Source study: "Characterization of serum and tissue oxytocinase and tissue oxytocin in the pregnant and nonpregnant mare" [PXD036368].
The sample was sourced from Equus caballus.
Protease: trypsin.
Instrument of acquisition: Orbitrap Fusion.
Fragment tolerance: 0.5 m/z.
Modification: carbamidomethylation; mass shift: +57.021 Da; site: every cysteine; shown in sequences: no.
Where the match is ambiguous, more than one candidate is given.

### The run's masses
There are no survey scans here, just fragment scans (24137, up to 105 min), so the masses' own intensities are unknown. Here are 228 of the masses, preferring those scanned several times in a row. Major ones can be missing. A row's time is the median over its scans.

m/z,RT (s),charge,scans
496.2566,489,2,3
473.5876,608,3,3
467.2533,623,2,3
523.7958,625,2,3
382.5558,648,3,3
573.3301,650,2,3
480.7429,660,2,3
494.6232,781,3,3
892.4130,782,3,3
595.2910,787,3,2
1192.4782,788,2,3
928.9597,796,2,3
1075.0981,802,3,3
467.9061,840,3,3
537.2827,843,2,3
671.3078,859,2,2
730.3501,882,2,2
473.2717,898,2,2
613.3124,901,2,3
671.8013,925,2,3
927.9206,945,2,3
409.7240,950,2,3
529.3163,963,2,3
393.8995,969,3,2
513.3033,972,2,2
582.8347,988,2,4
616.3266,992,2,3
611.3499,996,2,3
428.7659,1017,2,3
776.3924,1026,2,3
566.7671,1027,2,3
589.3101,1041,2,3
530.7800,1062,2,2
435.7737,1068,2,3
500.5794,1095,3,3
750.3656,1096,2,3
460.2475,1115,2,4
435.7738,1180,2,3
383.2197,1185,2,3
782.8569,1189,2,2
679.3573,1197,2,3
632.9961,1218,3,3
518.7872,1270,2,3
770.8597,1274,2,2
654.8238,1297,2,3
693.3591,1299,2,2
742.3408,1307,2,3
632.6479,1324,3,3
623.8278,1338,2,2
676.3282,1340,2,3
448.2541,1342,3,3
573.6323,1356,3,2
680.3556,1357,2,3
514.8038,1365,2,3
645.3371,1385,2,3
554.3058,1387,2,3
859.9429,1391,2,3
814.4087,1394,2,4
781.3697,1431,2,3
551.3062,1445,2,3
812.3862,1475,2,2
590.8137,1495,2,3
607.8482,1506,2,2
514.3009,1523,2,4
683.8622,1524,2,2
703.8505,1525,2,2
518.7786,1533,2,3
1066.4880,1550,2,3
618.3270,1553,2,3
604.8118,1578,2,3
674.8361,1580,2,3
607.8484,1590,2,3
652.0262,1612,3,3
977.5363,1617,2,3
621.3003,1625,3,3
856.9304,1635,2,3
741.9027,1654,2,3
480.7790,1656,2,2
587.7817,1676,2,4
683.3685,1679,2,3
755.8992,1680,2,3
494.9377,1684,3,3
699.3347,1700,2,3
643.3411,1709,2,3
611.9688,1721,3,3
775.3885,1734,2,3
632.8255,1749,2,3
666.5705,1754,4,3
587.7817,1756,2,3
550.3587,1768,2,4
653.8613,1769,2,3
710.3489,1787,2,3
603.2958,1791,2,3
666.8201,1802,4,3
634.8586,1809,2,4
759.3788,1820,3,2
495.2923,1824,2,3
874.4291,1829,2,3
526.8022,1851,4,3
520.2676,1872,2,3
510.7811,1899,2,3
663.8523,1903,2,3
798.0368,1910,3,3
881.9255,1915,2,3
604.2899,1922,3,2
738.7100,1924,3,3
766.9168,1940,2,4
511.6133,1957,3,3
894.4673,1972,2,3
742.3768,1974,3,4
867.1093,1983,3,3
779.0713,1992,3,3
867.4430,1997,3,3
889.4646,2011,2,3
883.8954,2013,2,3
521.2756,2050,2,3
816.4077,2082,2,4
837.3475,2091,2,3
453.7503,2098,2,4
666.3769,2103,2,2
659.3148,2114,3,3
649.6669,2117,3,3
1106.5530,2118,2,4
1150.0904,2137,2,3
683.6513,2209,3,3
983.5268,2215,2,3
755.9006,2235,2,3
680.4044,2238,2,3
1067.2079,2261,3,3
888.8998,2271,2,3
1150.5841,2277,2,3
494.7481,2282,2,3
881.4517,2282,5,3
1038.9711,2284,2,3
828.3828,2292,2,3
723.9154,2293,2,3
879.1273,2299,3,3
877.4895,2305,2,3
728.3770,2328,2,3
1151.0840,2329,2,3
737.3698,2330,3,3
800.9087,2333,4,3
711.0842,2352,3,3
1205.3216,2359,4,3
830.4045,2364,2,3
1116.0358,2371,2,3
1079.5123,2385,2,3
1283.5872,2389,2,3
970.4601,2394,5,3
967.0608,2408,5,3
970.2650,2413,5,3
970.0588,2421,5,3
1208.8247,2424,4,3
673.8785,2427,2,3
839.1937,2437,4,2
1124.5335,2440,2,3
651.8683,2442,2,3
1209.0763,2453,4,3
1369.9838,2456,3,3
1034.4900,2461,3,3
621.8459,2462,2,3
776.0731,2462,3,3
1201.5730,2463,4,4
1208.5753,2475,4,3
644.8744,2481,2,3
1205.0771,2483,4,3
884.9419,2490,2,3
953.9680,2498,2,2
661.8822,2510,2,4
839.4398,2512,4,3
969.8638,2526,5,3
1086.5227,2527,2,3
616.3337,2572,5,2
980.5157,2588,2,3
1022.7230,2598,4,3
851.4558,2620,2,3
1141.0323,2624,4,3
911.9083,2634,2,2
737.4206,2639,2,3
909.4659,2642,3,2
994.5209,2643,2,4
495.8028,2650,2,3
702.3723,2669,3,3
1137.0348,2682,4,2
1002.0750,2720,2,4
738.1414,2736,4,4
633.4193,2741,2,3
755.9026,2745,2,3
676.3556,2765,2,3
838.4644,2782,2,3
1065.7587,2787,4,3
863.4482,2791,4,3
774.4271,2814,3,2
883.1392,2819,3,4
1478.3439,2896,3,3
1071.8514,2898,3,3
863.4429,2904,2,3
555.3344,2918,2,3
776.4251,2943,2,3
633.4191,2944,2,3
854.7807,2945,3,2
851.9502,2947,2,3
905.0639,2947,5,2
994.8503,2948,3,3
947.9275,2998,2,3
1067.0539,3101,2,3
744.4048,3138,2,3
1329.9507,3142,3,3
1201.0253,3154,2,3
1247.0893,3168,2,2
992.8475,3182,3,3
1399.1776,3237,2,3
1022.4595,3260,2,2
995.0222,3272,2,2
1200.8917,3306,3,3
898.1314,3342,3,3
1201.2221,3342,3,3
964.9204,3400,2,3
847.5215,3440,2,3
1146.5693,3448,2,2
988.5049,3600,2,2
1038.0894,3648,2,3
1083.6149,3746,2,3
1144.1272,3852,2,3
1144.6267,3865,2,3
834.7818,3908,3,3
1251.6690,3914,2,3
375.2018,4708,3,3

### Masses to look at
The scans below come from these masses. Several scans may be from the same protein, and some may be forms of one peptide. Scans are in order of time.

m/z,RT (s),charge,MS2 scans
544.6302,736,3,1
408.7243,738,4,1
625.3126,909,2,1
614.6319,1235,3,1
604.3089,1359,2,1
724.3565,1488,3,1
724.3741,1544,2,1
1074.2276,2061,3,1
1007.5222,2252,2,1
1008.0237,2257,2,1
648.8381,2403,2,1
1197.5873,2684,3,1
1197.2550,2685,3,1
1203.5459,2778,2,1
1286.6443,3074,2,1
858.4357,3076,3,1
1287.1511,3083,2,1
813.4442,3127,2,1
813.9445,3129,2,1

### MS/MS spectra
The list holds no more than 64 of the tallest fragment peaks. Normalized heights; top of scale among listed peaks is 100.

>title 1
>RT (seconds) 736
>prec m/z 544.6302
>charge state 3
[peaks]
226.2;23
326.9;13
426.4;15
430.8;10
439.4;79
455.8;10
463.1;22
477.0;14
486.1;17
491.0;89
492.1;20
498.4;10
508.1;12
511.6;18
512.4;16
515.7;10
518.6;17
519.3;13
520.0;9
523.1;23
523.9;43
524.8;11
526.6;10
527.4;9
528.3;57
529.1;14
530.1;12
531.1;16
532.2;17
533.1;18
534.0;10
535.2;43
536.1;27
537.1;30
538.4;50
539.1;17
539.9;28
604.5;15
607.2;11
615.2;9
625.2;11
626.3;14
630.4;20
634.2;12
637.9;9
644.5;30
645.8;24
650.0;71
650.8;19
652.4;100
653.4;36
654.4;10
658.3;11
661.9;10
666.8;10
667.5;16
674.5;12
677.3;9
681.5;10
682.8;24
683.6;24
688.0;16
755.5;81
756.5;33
Proposed sequence: GPLPRPHPQPEGPPR, 0.95
What each peak is: 426.4 is y4, 439.4 is y8++, 491.0 is b9++, 508.1 is y9++, 652.4 is y6, 653.4 is y6 13C, 682.8 is y12++, 755.5 is b7, 756.5 is b7 13C

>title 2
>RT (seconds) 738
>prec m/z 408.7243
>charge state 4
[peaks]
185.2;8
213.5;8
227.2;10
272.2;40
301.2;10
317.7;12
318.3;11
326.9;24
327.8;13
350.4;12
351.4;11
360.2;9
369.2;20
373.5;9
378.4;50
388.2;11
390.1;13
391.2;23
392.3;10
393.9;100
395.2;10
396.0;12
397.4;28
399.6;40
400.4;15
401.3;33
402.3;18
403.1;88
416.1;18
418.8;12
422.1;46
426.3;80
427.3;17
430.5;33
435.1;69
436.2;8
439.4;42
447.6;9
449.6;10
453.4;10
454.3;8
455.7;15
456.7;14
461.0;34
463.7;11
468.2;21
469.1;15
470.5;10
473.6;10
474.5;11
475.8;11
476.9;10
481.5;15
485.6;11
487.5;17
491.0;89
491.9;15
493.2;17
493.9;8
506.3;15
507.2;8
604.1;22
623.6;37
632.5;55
The same neutral mass as scan 1, at another charge and at about the same time. Shared peaks include that scan's b9++, y4 and y8++.
Proposed sequence: GPLPRPHPQPEGPPR, 0.99
What each peak is: 213.5 is y4++, 272.2 is y2, 369.2 is y3, 378.4 is b7++, 403.1 is b11+++, 422.1 is b12+++, 426.3 is y4, 427.3 is y4 13C, 439.4 is y8++, 491.0 is b9++, 604.1 is b11++, 632.5 is b12++

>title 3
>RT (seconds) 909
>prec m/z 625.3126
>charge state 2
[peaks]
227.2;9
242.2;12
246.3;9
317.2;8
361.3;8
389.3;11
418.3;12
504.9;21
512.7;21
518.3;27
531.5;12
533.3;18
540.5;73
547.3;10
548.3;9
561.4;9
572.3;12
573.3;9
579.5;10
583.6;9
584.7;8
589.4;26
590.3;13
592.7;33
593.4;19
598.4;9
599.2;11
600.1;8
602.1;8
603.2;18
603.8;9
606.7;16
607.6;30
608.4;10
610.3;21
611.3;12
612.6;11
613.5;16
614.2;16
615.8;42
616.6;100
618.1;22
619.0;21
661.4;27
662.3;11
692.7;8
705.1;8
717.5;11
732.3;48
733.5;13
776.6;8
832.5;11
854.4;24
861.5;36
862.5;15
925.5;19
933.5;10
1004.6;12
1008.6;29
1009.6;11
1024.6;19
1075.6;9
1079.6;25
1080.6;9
Proposed sequence: AVAFEAQDTAAR, 0.99
What each peak is: 242.2 is b3, 246.3 is y2, 317.2 is y3, 361.3 is a4, 389.3 is b4, 418.3 is y4, 504.9 is y9++, 518.3 is b5, 533.3 is y5, 540.5 is y10++, 561.4 is a6, 589.4 is b6, 590.3 is b6 13C, 616.6 is parent-H2O++, 661.4 is y6, 662.3 is y6 13C, 717.5 is b7, 732.3 is y7, 733.5 is y7 13C, 832.5 is b8, 861.5 is y8, 862.5 is y8 13C, 933.5 is b9, 1004.6 is b10, 1008.6 is y9, 1009.6 is y9 13C, 1075.6 is b11, 1079.6 is y10, 1080.6 is y10 13C

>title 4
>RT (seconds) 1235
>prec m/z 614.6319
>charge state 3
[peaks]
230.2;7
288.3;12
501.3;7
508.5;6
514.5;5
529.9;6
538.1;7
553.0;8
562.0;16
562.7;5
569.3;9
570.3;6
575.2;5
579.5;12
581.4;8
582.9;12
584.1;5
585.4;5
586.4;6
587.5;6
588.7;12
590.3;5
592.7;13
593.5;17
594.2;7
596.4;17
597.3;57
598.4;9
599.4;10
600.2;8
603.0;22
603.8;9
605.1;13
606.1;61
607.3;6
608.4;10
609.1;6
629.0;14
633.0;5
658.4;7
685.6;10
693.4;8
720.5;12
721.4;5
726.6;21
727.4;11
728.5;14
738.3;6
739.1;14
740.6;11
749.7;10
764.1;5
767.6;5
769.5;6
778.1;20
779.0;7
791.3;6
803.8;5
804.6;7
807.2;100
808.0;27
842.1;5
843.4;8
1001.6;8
Proposed sequence: TQDQLAQHEAGLM(+15.99)DLR, 0.99
What each peak is: 230.2 is b2, 288.3 is y2, 562.0 is b10++, 569.3 is b5-NH3, 581.4 is b11-H2O++ or y15+++, 586.4 is b5, 590.3 is b11++, 593.5 is y10++, 629.0 is y11++, 685.6 is y12++, 720.5 is y6 or b13++, 740.6 is y13-H2O++, 749.7 is y13++, 778.1 is b14++, 791.3 is y7, 807.2 is y14++

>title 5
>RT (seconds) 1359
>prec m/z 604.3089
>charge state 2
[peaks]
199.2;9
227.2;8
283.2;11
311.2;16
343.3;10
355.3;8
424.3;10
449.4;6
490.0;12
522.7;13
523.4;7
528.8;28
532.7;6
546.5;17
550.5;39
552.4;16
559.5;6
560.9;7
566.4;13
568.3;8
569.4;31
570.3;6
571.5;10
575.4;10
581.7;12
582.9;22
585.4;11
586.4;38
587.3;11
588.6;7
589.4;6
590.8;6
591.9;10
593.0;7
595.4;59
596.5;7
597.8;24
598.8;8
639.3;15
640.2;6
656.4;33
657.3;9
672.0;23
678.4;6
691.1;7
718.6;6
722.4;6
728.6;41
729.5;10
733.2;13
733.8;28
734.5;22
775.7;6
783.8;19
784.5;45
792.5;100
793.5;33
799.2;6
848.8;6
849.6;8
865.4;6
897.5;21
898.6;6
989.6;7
Proposed sequence: FYLQSPEPAR, 0.99
What each peak is: 283.2 is a2, 311.2 is b2, 343.3 is y3, 424.3 is b3, 449.4 is y8++, 552.4 is b4, 569.4 is y5, 570.3 is y5 13C, 595.4 is parent-H2O++, 639.3 is b5, 640.2 is b5 13C, 656.4 is y6, 657.3 is y6 13C, 784.5 is y7, 865.4 is b7, 897.5 is y8, 898.6 is y8 13C

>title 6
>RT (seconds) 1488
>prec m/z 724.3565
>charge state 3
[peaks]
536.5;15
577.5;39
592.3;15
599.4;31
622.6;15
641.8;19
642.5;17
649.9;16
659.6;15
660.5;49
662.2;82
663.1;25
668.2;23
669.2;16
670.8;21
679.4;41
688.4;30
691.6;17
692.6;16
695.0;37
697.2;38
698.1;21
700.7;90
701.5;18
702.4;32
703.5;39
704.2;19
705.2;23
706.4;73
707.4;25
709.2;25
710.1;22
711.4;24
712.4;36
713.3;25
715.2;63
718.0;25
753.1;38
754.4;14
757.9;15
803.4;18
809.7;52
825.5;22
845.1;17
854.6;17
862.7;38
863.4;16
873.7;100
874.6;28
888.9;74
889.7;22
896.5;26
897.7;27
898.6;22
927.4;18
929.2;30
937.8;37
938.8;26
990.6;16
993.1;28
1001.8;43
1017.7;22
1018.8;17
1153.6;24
Proposed sequence: APQQGALTLHPCPYSTLCR picked at isotope +1, 0.98
What each peak is: 577.5 is y9++, 700.7 is y18+++, 702.4 is y11++, 753.1 is y12++, 809.7 is y13++, 845.1 is y14++, 873.7 is y15++, 896.5 is y7, 937.8 is y16++, 1001.8 is y17++, 1017.7 is b10, 1018.8 is b10 13C, 1153.6 is y9

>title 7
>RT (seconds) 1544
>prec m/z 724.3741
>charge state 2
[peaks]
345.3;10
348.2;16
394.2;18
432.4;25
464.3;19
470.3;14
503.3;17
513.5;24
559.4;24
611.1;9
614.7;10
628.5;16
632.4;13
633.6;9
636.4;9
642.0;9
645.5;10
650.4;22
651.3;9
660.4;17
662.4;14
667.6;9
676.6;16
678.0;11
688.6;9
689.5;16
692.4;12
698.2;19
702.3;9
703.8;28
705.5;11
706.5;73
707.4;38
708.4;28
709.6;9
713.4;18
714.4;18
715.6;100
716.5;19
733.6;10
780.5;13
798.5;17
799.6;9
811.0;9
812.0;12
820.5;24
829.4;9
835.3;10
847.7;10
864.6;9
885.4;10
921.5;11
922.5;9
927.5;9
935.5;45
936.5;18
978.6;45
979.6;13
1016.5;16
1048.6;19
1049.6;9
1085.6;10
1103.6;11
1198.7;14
Proposed sequence: ASQLLDSTEASLGR, 0.99
What each peak is: 345.3 is y3, 432.4 is y4, 503.3 is y5, 513.5 is b5, 628.5 is b6, 632.4 is y6, 645.5 is y12++, 715.6 is parent-H2O++, 733.6 is y7, 798.5 is b8-H2O, 799.6 is b8-H2O 13C, 820.5 is y8, 927.5 is b9-H2O, 935.5 is y9, 936.5 is y9 13C, 1016.5 is b10, 1048.6 is y10, 1049.6 is y10 13C, 1085.6 is b11-H2O, 1103.6 is b11, 1198.7 is b12-H2O

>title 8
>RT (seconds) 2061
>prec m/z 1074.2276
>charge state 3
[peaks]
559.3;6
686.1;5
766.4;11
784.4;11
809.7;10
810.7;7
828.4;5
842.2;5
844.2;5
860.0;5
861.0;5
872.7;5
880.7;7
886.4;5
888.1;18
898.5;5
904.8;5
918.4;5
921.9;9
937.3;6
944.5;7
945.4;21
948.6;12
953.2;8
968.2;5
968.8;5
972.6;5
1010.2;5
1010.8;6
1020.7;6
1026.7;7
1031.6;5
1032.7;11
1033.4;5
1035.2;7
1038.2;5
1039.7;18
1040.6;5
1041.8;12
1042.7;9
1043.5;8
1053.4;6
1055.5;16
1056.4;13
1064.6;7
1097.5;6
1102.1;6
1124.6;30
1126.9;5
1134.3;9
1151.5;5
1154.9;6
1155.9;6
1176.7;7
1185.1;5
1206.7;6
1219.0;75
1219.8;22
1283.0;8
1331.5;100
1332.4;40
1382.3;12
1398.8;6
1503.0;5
Proposed sequence: SQELTPGAPPSGPQPRPPTAVDPDVEPTLLR picked at isotope +1, 0.85
What each peak is: 559.3 is b5, 766.4 is b8-H2O, 784.4 is b8, 888.1 is y26+++, 921.9 is y27+++, 937.3 is y17++, 948.6 is b19++, 1039.7 is y9, 1040.6 is y9 13C, 1154.9 is y10, 1219.0 is y23++, 1283.0 is y25++, 1331.5 is y26++, 1503.0 is y29++

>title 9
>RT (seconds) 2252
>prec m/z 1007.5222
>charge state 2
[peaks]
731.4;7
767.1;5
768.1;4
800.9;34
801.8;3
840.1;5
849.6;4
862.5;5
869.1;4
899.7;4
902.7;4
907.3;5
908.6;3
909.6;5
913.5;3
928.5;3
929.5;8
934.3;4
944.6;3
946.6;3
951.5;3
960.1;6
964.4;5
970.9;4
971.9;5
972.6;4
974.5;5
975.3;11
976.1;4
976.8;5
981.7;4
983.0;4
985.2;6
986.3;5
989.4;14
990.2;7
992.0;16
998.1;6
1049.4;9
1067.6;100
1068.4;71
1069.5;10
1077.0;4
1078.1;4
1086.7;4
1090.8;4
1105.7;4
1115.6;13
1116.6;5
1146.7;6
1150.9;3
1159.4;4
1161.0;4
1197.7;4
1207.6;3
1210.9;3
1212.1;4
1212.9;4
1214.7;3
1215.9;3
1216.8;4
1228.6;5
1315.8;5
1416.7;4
Proposed sequence: VQEQLTSLWEGNQALAAR, 0.90
What each peak is: 929.5 is y9, 1067.6 is b9-H2O, 1115.6 is y10, 1116.6 is y10 13C, 1214.7 is b10, 1228.6 is y11, 1315.8 is y12, 1416.7 is y13

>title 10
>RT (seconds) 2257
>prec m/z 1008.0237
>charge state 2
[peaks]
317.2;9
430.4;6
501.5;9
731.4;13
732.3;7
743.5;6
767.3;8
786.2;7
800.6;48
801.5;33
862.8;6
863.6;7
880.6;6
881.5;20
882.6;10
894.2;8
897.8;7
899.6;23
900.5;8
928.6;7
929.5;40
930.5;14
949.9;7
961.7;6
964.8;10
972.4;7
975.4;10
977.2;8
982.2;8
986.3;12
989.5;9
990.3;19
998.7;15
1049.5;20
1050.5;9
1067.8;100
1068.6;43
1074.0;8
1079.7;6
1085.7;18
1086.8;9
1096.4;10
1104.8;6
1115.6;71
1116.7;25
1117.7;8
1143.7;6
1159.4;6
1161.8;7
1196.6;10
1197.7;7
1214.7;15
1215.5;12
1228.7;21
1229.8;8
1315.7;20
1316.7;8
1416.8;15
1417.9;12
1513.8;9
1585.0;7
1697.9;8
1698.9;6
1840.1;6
Proposed sequence: VQEQLTSLWEGNQALAAR picked at isotope +1, 0.99
What each peak is: 317.2 is y3, 430.4 is y4, 501.5 is y5, 743.5 is y7, 800.6 is y8, 881.5 is b8-H2O, 894.2 is y16++, 899.6 is b8, 900.5 is b8 13C, 929.5 is y9, 930.5 is y9 13C, 998.7 is parent-H2O++, 1067.8 is b9-H2O, 1068.6 is b9-H2O 13C, 1085.7 is b9, 1086.8 is b9 13C, 1115.6 is y10, 1116.7 is y10 13C, 1214.7 is b10, 1228.7 is y11, 1229.8 is y11 13C, 1315.7 is y12, 1316.7 is y12 13C, 1416.8 is y13, 1417.9 is y13 13C, 1513.8 is b13, 1585.0 is b14, 1697.9 is b15, 1698.9 is b15 13C, 1840.1 is b17

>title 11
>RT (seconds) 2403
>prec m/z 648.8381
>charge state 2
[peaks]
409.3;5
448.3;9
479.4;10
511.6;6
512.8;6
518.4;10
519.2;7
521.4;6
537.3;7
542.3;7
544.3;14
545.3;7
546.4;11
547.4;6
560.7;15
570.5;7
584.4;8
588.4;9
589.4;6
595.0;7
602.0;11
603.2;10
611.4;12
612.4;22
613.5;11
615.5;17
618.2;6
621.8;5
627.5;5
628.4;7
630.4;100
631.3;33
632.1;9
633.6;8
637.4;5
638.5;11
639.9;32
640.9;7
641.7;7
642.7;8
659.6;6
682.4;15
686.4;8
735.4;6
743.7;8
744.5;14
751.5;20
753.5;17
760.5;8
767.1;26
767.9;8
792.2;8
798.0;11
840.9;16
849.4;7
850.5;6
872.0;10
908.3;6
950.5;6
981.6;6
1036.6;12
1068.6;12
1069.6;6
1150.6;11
Proposed sequence: DLSDLAAYTSLK, 0.99
What each peak is: 448.3 is y4, 544.3 is b5, 611.4 is y5, 615.5 is b6, 639.9 is parent-H2O++, 682.4 is y6, 686.4 is b7, 735.4 is y7-H2O, 753.5 is y7, 849.4 is b8, 950.5 is b9, 981.6 is y9, 1068.6 is y10, 1069.6 is y10 13C, 1150.6 is b11

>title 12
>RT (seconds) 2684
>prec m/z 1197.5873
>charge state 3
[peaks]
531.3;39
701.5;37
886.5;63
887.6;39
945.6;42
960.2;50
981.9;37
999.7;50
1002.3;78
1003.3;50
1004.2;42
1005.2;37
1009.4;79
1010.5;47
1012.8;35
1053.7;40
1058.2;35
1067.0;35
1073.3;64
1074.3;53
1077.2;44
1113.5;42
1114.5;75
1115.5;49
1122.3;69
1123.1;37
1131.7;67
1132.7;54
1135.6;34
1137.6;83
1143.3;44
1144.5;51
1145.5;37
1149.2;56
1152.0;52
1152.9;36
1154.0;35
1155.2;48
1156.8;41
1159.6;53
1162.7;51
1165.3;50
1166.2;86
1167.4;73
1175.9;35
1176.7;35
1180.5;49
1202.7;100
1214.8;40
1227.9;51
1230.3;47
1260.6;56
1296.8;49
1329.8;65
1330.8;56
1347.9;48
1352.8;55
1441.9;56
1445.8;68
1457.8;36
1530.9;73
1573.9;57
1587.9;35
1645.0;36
Proposed sequence: LRDM(+15.99)QQTLEQWQGQFGGLQSQDLGQAVLDAGR picked at isotope +1, 0.85
What each peak is: 531.3 is y5, 701.5 is y7, 886.5 is y9, 887.6 is y9 13C, 999.7 is y10, 1009.4 is y20++, 1067.0 is b18++, 1073.3 is y21++, 1114.5 is y11, 1115.5 is y11 13C, 1166.2 is y22++, 1230.3 is y23++, 1329.8 is y13, 1330.8 is y13 13C, 1352.8 is b23++, 1445.8 is b11, 1457.8 is y14, 1573.9 is b12

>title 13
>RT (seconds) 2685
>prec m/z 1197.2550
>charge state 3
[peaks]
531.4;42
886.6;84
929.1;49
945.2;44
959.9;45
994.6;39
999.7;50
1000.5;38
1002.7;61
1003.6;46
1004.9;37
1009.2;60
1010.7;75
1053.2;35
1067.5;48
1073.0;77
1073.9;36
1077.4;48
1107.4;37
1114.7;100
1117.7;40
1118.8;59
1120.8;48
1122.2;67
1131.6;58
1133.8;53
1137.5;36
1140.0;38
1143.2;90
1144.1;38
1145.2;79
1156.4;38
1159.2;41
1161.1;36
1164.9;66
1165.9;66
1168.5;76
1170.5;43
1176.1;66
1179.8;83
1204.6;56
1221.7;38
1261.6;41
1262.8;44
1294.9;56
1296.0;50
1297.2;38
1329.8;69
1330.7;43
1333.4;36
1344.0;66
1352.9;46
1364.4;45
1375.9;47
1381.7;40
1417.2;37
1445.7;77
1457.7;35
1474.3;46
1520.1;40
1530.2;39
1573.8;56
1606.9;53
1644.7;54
Proposed sequence: LRDM(+15.99)QQTLEQWQGQFGGLQSQDLGQAVLDAGR, 0.90
What each peak is: 531.4 is y5, 886.6 is y9, 999.7 is y10, 1000.5 is y10 13C, 1009.2 is y20++, 1010.7 is b17++, 1073.0 is y21++, 1114.7 is y11, 1294.9 is y24++, 1329.8 is y13, 1330.7 is y13 13C, 1352.9 is b23++, 1445.7 is b11, 1457.7 is y14, 1530.2 is b27++ or y28++, 1573.8 is b12

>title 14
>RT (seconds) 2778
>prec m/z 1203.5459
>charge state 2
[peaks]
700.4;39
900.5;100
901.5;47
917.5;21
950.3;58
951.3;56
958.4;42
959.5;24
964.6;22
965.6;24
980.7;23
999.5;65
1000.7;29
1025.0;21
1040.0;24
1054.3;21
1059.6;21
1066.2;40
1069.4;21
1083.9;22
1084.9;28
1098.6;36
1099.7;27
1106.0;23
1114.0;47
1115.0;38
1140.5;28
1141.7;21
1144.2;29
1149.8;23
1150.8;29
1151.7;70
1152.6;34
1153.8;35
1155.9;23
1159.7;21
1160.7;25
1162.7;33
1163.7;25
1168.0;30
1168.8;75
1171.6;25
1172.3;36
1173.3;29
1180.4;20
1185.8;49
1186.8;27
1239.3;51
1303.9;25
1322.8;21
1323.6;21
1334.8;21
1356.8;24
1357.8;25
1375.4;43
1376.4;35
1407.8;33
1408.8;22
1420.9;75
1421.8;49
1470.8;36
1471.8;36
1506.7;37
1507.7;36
Proposed sequence: GCIEM(+15.99)DTLNEEVVSLYNFEK, 0.90
What each peak is: 700.4 is y5, 900.5 is y7, 901.5 is y7 13C, 999.5 is y8, 1000.7 is y8 13C, 1098.6 is y9, 1099.7 is y9 13C, 1356.8 is y11, 1357.8 is y11 13C, 1470.8 is y12, 1471.8 is y12 13C, 1506.7 is b13, 1507.7 is b13 13C

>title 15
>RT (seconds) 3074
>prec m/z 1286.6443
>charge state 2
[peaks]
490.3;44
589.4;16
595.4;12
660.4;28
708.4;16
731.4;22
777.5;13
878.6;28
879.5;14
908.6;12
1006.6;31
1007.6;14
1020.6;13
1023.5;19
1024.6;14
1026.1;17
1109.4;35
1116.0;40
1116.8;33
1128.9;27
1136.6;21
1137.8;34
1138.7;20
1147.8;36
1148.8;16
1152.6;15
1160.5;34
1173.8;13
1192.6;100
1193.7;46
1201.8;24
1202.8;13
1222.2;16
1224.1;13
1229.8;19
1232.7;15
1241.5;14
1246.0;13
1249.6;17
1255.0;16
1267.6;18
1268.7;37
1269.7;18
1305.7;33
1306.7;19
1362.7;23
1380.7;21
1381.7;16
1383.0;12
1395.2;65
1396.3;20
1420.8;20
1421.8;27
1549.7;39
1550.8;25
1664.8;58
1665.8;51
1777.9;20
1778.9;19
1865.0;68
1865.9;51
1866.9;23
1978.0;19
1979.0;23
Proposed sequence: LGGAGPAALSIDEDIGEQFAAVSIDR, 0.99
What each peak is: 490.3 is y4, 589.4 is y5, 595.4 is b8, 660.4 is y6, 708.4 is b9, 731.4 is y7, 777.5 is b10-H2O, 878.6 is y8, 879.5 is y8 13C, 908.6 is b11, 1006.6 is y9, 1007.6 is y9 13C, 1023.5 is b12, 1024.6 is b12 13C, 1109.4 is y21++, 1137.8 is y22++, 1152.6 is b13, 1192.6 is y11, 1193.7 is y11 13C, 1201.8 is y24++, 1249.6 is b14-H2O, 1267.6 is b14, 1305.7 is y12, 1306.7 is y12 13C, 1362.7 is b15-H2O, 1380.7 is b15, 1381.7 is b15 13C, 1420.8 is y13, 1549.7 is y14, 1550.8 is y14 13C, 1664.8 is y15, 1665.8 is y15 13C, 1777.9 is y16, 1778.9 is y16 13C, 1865.0 is y17, 1865.9 is y17 13C, 1978.0 is y18, 1979.0 is y18 13C

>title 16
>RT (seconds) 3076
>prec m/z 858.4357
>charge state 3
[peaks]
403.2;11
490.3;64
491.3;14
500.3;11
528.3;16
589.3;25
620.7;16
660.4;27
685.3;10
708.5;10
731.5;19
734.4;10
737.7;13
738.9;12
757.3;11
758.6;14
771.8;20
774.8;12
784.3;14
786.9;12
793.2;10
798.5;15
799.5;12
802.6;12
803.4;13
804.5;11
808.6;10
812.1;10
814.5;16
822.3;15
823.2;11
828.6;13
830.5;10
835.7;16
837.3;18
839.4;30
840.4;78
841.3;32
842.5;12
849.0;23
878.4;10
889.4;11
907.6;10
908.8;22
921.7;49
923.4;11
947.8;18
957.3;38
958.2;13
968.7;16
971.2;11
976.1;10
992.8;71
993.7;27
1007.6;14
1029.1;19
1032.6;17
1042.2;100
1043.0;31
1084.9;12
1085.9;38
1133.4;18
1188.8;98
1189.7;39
Proposed sequence: LGGAGPAALSIDEDIGEQFAAVSIDR picked at isotope +1, 0.90
What each peak is: 403.2 is y3, 490.3 is y4, 491.3 is y4 13C, 589.3 is y5, 660.4 is y6, 708.5 is b9, 731.5 is y7, 878.4 is y8, 921.7 is b19++, 957.3 is b20++, 992.8 is b21++, 1042.2 is b22++, 1085.9 is b23++

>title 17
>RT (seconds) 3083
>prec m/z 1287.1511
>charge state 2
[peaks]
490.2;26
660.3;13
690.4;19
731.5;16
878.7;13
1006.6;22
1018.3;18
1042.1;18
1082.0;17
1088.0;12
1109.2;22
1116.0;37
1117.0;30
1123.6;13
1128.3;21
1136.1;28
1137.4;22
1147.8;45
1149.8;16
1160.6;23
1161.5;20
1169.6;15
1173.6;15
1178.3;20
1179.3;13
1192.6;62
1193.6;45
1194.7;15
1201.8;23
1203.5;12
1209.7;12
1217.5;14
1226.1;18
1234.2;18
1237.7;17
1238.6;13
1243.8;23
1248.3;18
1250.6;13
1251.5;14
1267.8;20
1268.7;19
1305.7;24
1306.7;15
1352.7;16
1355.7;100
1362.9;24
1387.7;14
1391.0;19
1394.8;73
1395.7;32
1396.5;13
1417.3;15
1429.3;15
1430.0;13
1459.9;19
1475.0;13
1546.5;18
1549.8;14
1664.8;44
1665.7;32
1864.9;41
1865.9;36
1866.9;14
Proposed sequence: LGGAGPAALSIDEDIGEQFAAVSIDR picked at isotope +1, 0.99
What each peak is: 490.2 is y4, 660.3 is y6, 690.4 is b9-H2O, 731.5 is y7, 878.7 is y8, 1006.6 is y9, 1109.2 is y21++, 1192.6 is y11, 1193.6 is y11 13C, 1201.8 is y24++, 1267.8 is b14, 1268.7 is b14 13C, 1305.7 is y12, 1306.7 is y12 13C, 1352.7 is a15, 1549.8 is y14, 1664.8 is y15, 1665.7 is y15 13C, 1864.9 is y17, 1865.9 is y17 13C

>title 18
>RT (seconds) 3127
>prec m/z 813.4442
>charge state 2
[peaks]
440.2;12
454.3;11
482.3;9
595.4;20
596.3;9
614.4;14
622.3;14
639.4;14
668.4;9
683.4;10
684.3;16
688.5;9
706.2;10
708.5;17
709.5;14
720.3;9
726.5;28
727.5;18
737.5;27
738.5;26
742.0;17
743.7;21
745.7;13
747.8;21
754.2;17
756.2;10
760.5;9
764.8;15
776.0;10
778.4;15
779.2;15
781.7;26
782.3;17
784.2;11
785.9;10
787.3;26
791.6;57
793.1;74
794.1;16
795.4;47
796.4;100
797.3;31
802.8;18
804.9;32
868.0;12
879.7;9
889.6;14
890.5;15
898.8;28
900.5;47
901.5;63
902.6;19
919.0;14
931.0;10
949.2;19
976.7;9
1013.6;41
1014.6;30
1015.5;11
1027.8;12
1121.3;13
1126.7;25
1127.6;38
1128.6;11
Proposed sequence: EGSLLLLYDFGTGLK, 0.90
What each peak is: 482.3 is b5-H2O, 595.4 is b6-H2O, 596.3 is b6-H2O 13C, 622.3 is y6, 708.5 is b7-H2O, 726.5 is b7, 737.5 is y7, 804.9 is parent-H2O++, 889.6 is b8, 900.5 is y8, 1013.6 is y9, 1014.6 is y9 13C, 1126.7 is y10

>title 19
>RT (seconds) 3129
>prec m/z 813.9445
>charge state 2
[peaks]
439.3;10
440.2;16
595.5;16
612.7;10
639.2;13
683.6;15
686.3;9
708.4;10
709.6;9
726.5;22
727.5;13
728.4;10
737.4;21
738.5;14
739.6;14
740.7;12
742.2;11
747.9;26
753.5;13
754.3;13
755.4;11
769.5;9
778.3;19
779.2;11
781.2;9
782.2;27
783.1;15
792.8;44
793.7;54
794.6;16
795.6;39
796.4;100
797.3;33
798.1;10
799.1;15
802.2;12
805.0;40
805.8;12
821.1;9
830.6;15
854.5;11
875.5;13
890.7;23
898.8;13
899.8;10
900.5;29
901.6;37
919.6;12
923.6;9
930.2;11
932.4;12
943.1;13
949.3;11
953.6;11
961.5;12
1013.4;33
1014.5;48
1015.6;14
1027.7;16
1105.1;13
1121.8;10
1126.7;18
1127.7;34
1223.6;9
Proposed sequence: EGSLLLLYDFGTGLK picked at isotope +1, 0.60 / SQKLGVLSSSQNGPPK, 0.10
What each peak is for the leading candidate: 595.5 is b6-H2O, 708.4 is b7-H2O, 726.5 is b7, 727.5 is b7 13C, 737.4 is y7, 900.5 is y8, 1013.4 is y9, 1126.7 is y10

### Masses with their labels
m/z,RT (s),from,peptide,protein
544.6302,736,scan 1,GPLPRPHPQPEGPPR,LAMA5
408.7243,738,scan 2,GPLPRPHPQPEGPPR,LAMA5
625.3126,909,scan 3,AVAFEAQDTAAR,LAMA5
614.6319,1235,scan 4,TQDQLAQHEAGLM(+15.99)DLR,LAMA5
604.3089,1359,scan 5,FYLQSPEPAR,LAMA5
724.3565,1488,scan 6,APQQGALTLHPCPYSTLCR picked at isotope +1,LAMA5
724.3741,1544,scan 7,ASQLLDSTEASLGR,LAMA5
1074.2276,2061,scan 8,SQELTPGAPPSGPQPRPPTAVDPDVEPTLLR picked at isotope +1,LAMA5
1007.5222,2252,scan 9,VQEQLTSLWEGNQALAAR,LAMA5
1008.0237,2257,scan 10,VQEQLTSLWEGNQALAAR picked at isotope +1,LAMA5
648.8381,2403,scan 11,DLSDLAAYTSLK,LAMA5
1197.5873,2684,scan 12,LRDM(+15.99)QQTLEQWQGQFGGLQSQDLGQAVLDAGR picked at isotope +1,LAMA5
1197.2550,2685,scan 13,LRDM(+15.99)QQTLEQWQGQFGGLQSQDLGQAVLDAGR,LAMA5
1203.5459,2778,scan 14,GCIEM(+15.99)DTLNEEVVSLYNFEK,LAMA5
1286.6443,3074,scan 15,LGGAGPAALSIDEDIGEQFAAVSIDR,LAMA5
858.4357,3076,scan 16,LGGAGPAALSIDEDIGEQFAAVSIDR picked at isotope +1,LAMA5
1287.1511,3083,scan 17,LGGAGPAALSIDEDIGEQFAAVSIDR picked at isotope +1,LAMA5
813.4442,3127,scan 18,EGSLLLLYDFGTGLK,LAMA5
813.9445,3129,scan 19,EGSLLLLYDFGTGLK picked at isotope +1 (uncertain),"LAMA5, if the peptide is right"

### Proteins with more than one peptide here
- Scans 1, 2, 3, 4, 5, 6, 7, 8, 9, 10, 11, 12, 13, 14, 15, 16, 17 and 18: 13 peptides of Laminin subunit alpha-5 (LAMA5, F7BXV9). These scans cover residues 1134-1152, 1251-1281, 2258-2271, 2349-2382, 2631-2642, 2647-2678, 2749-2770, 2807-2832, 2895-2914, 2992-3006 and 3226-3240 of its 3754 residues. Scan 19 may belong here too.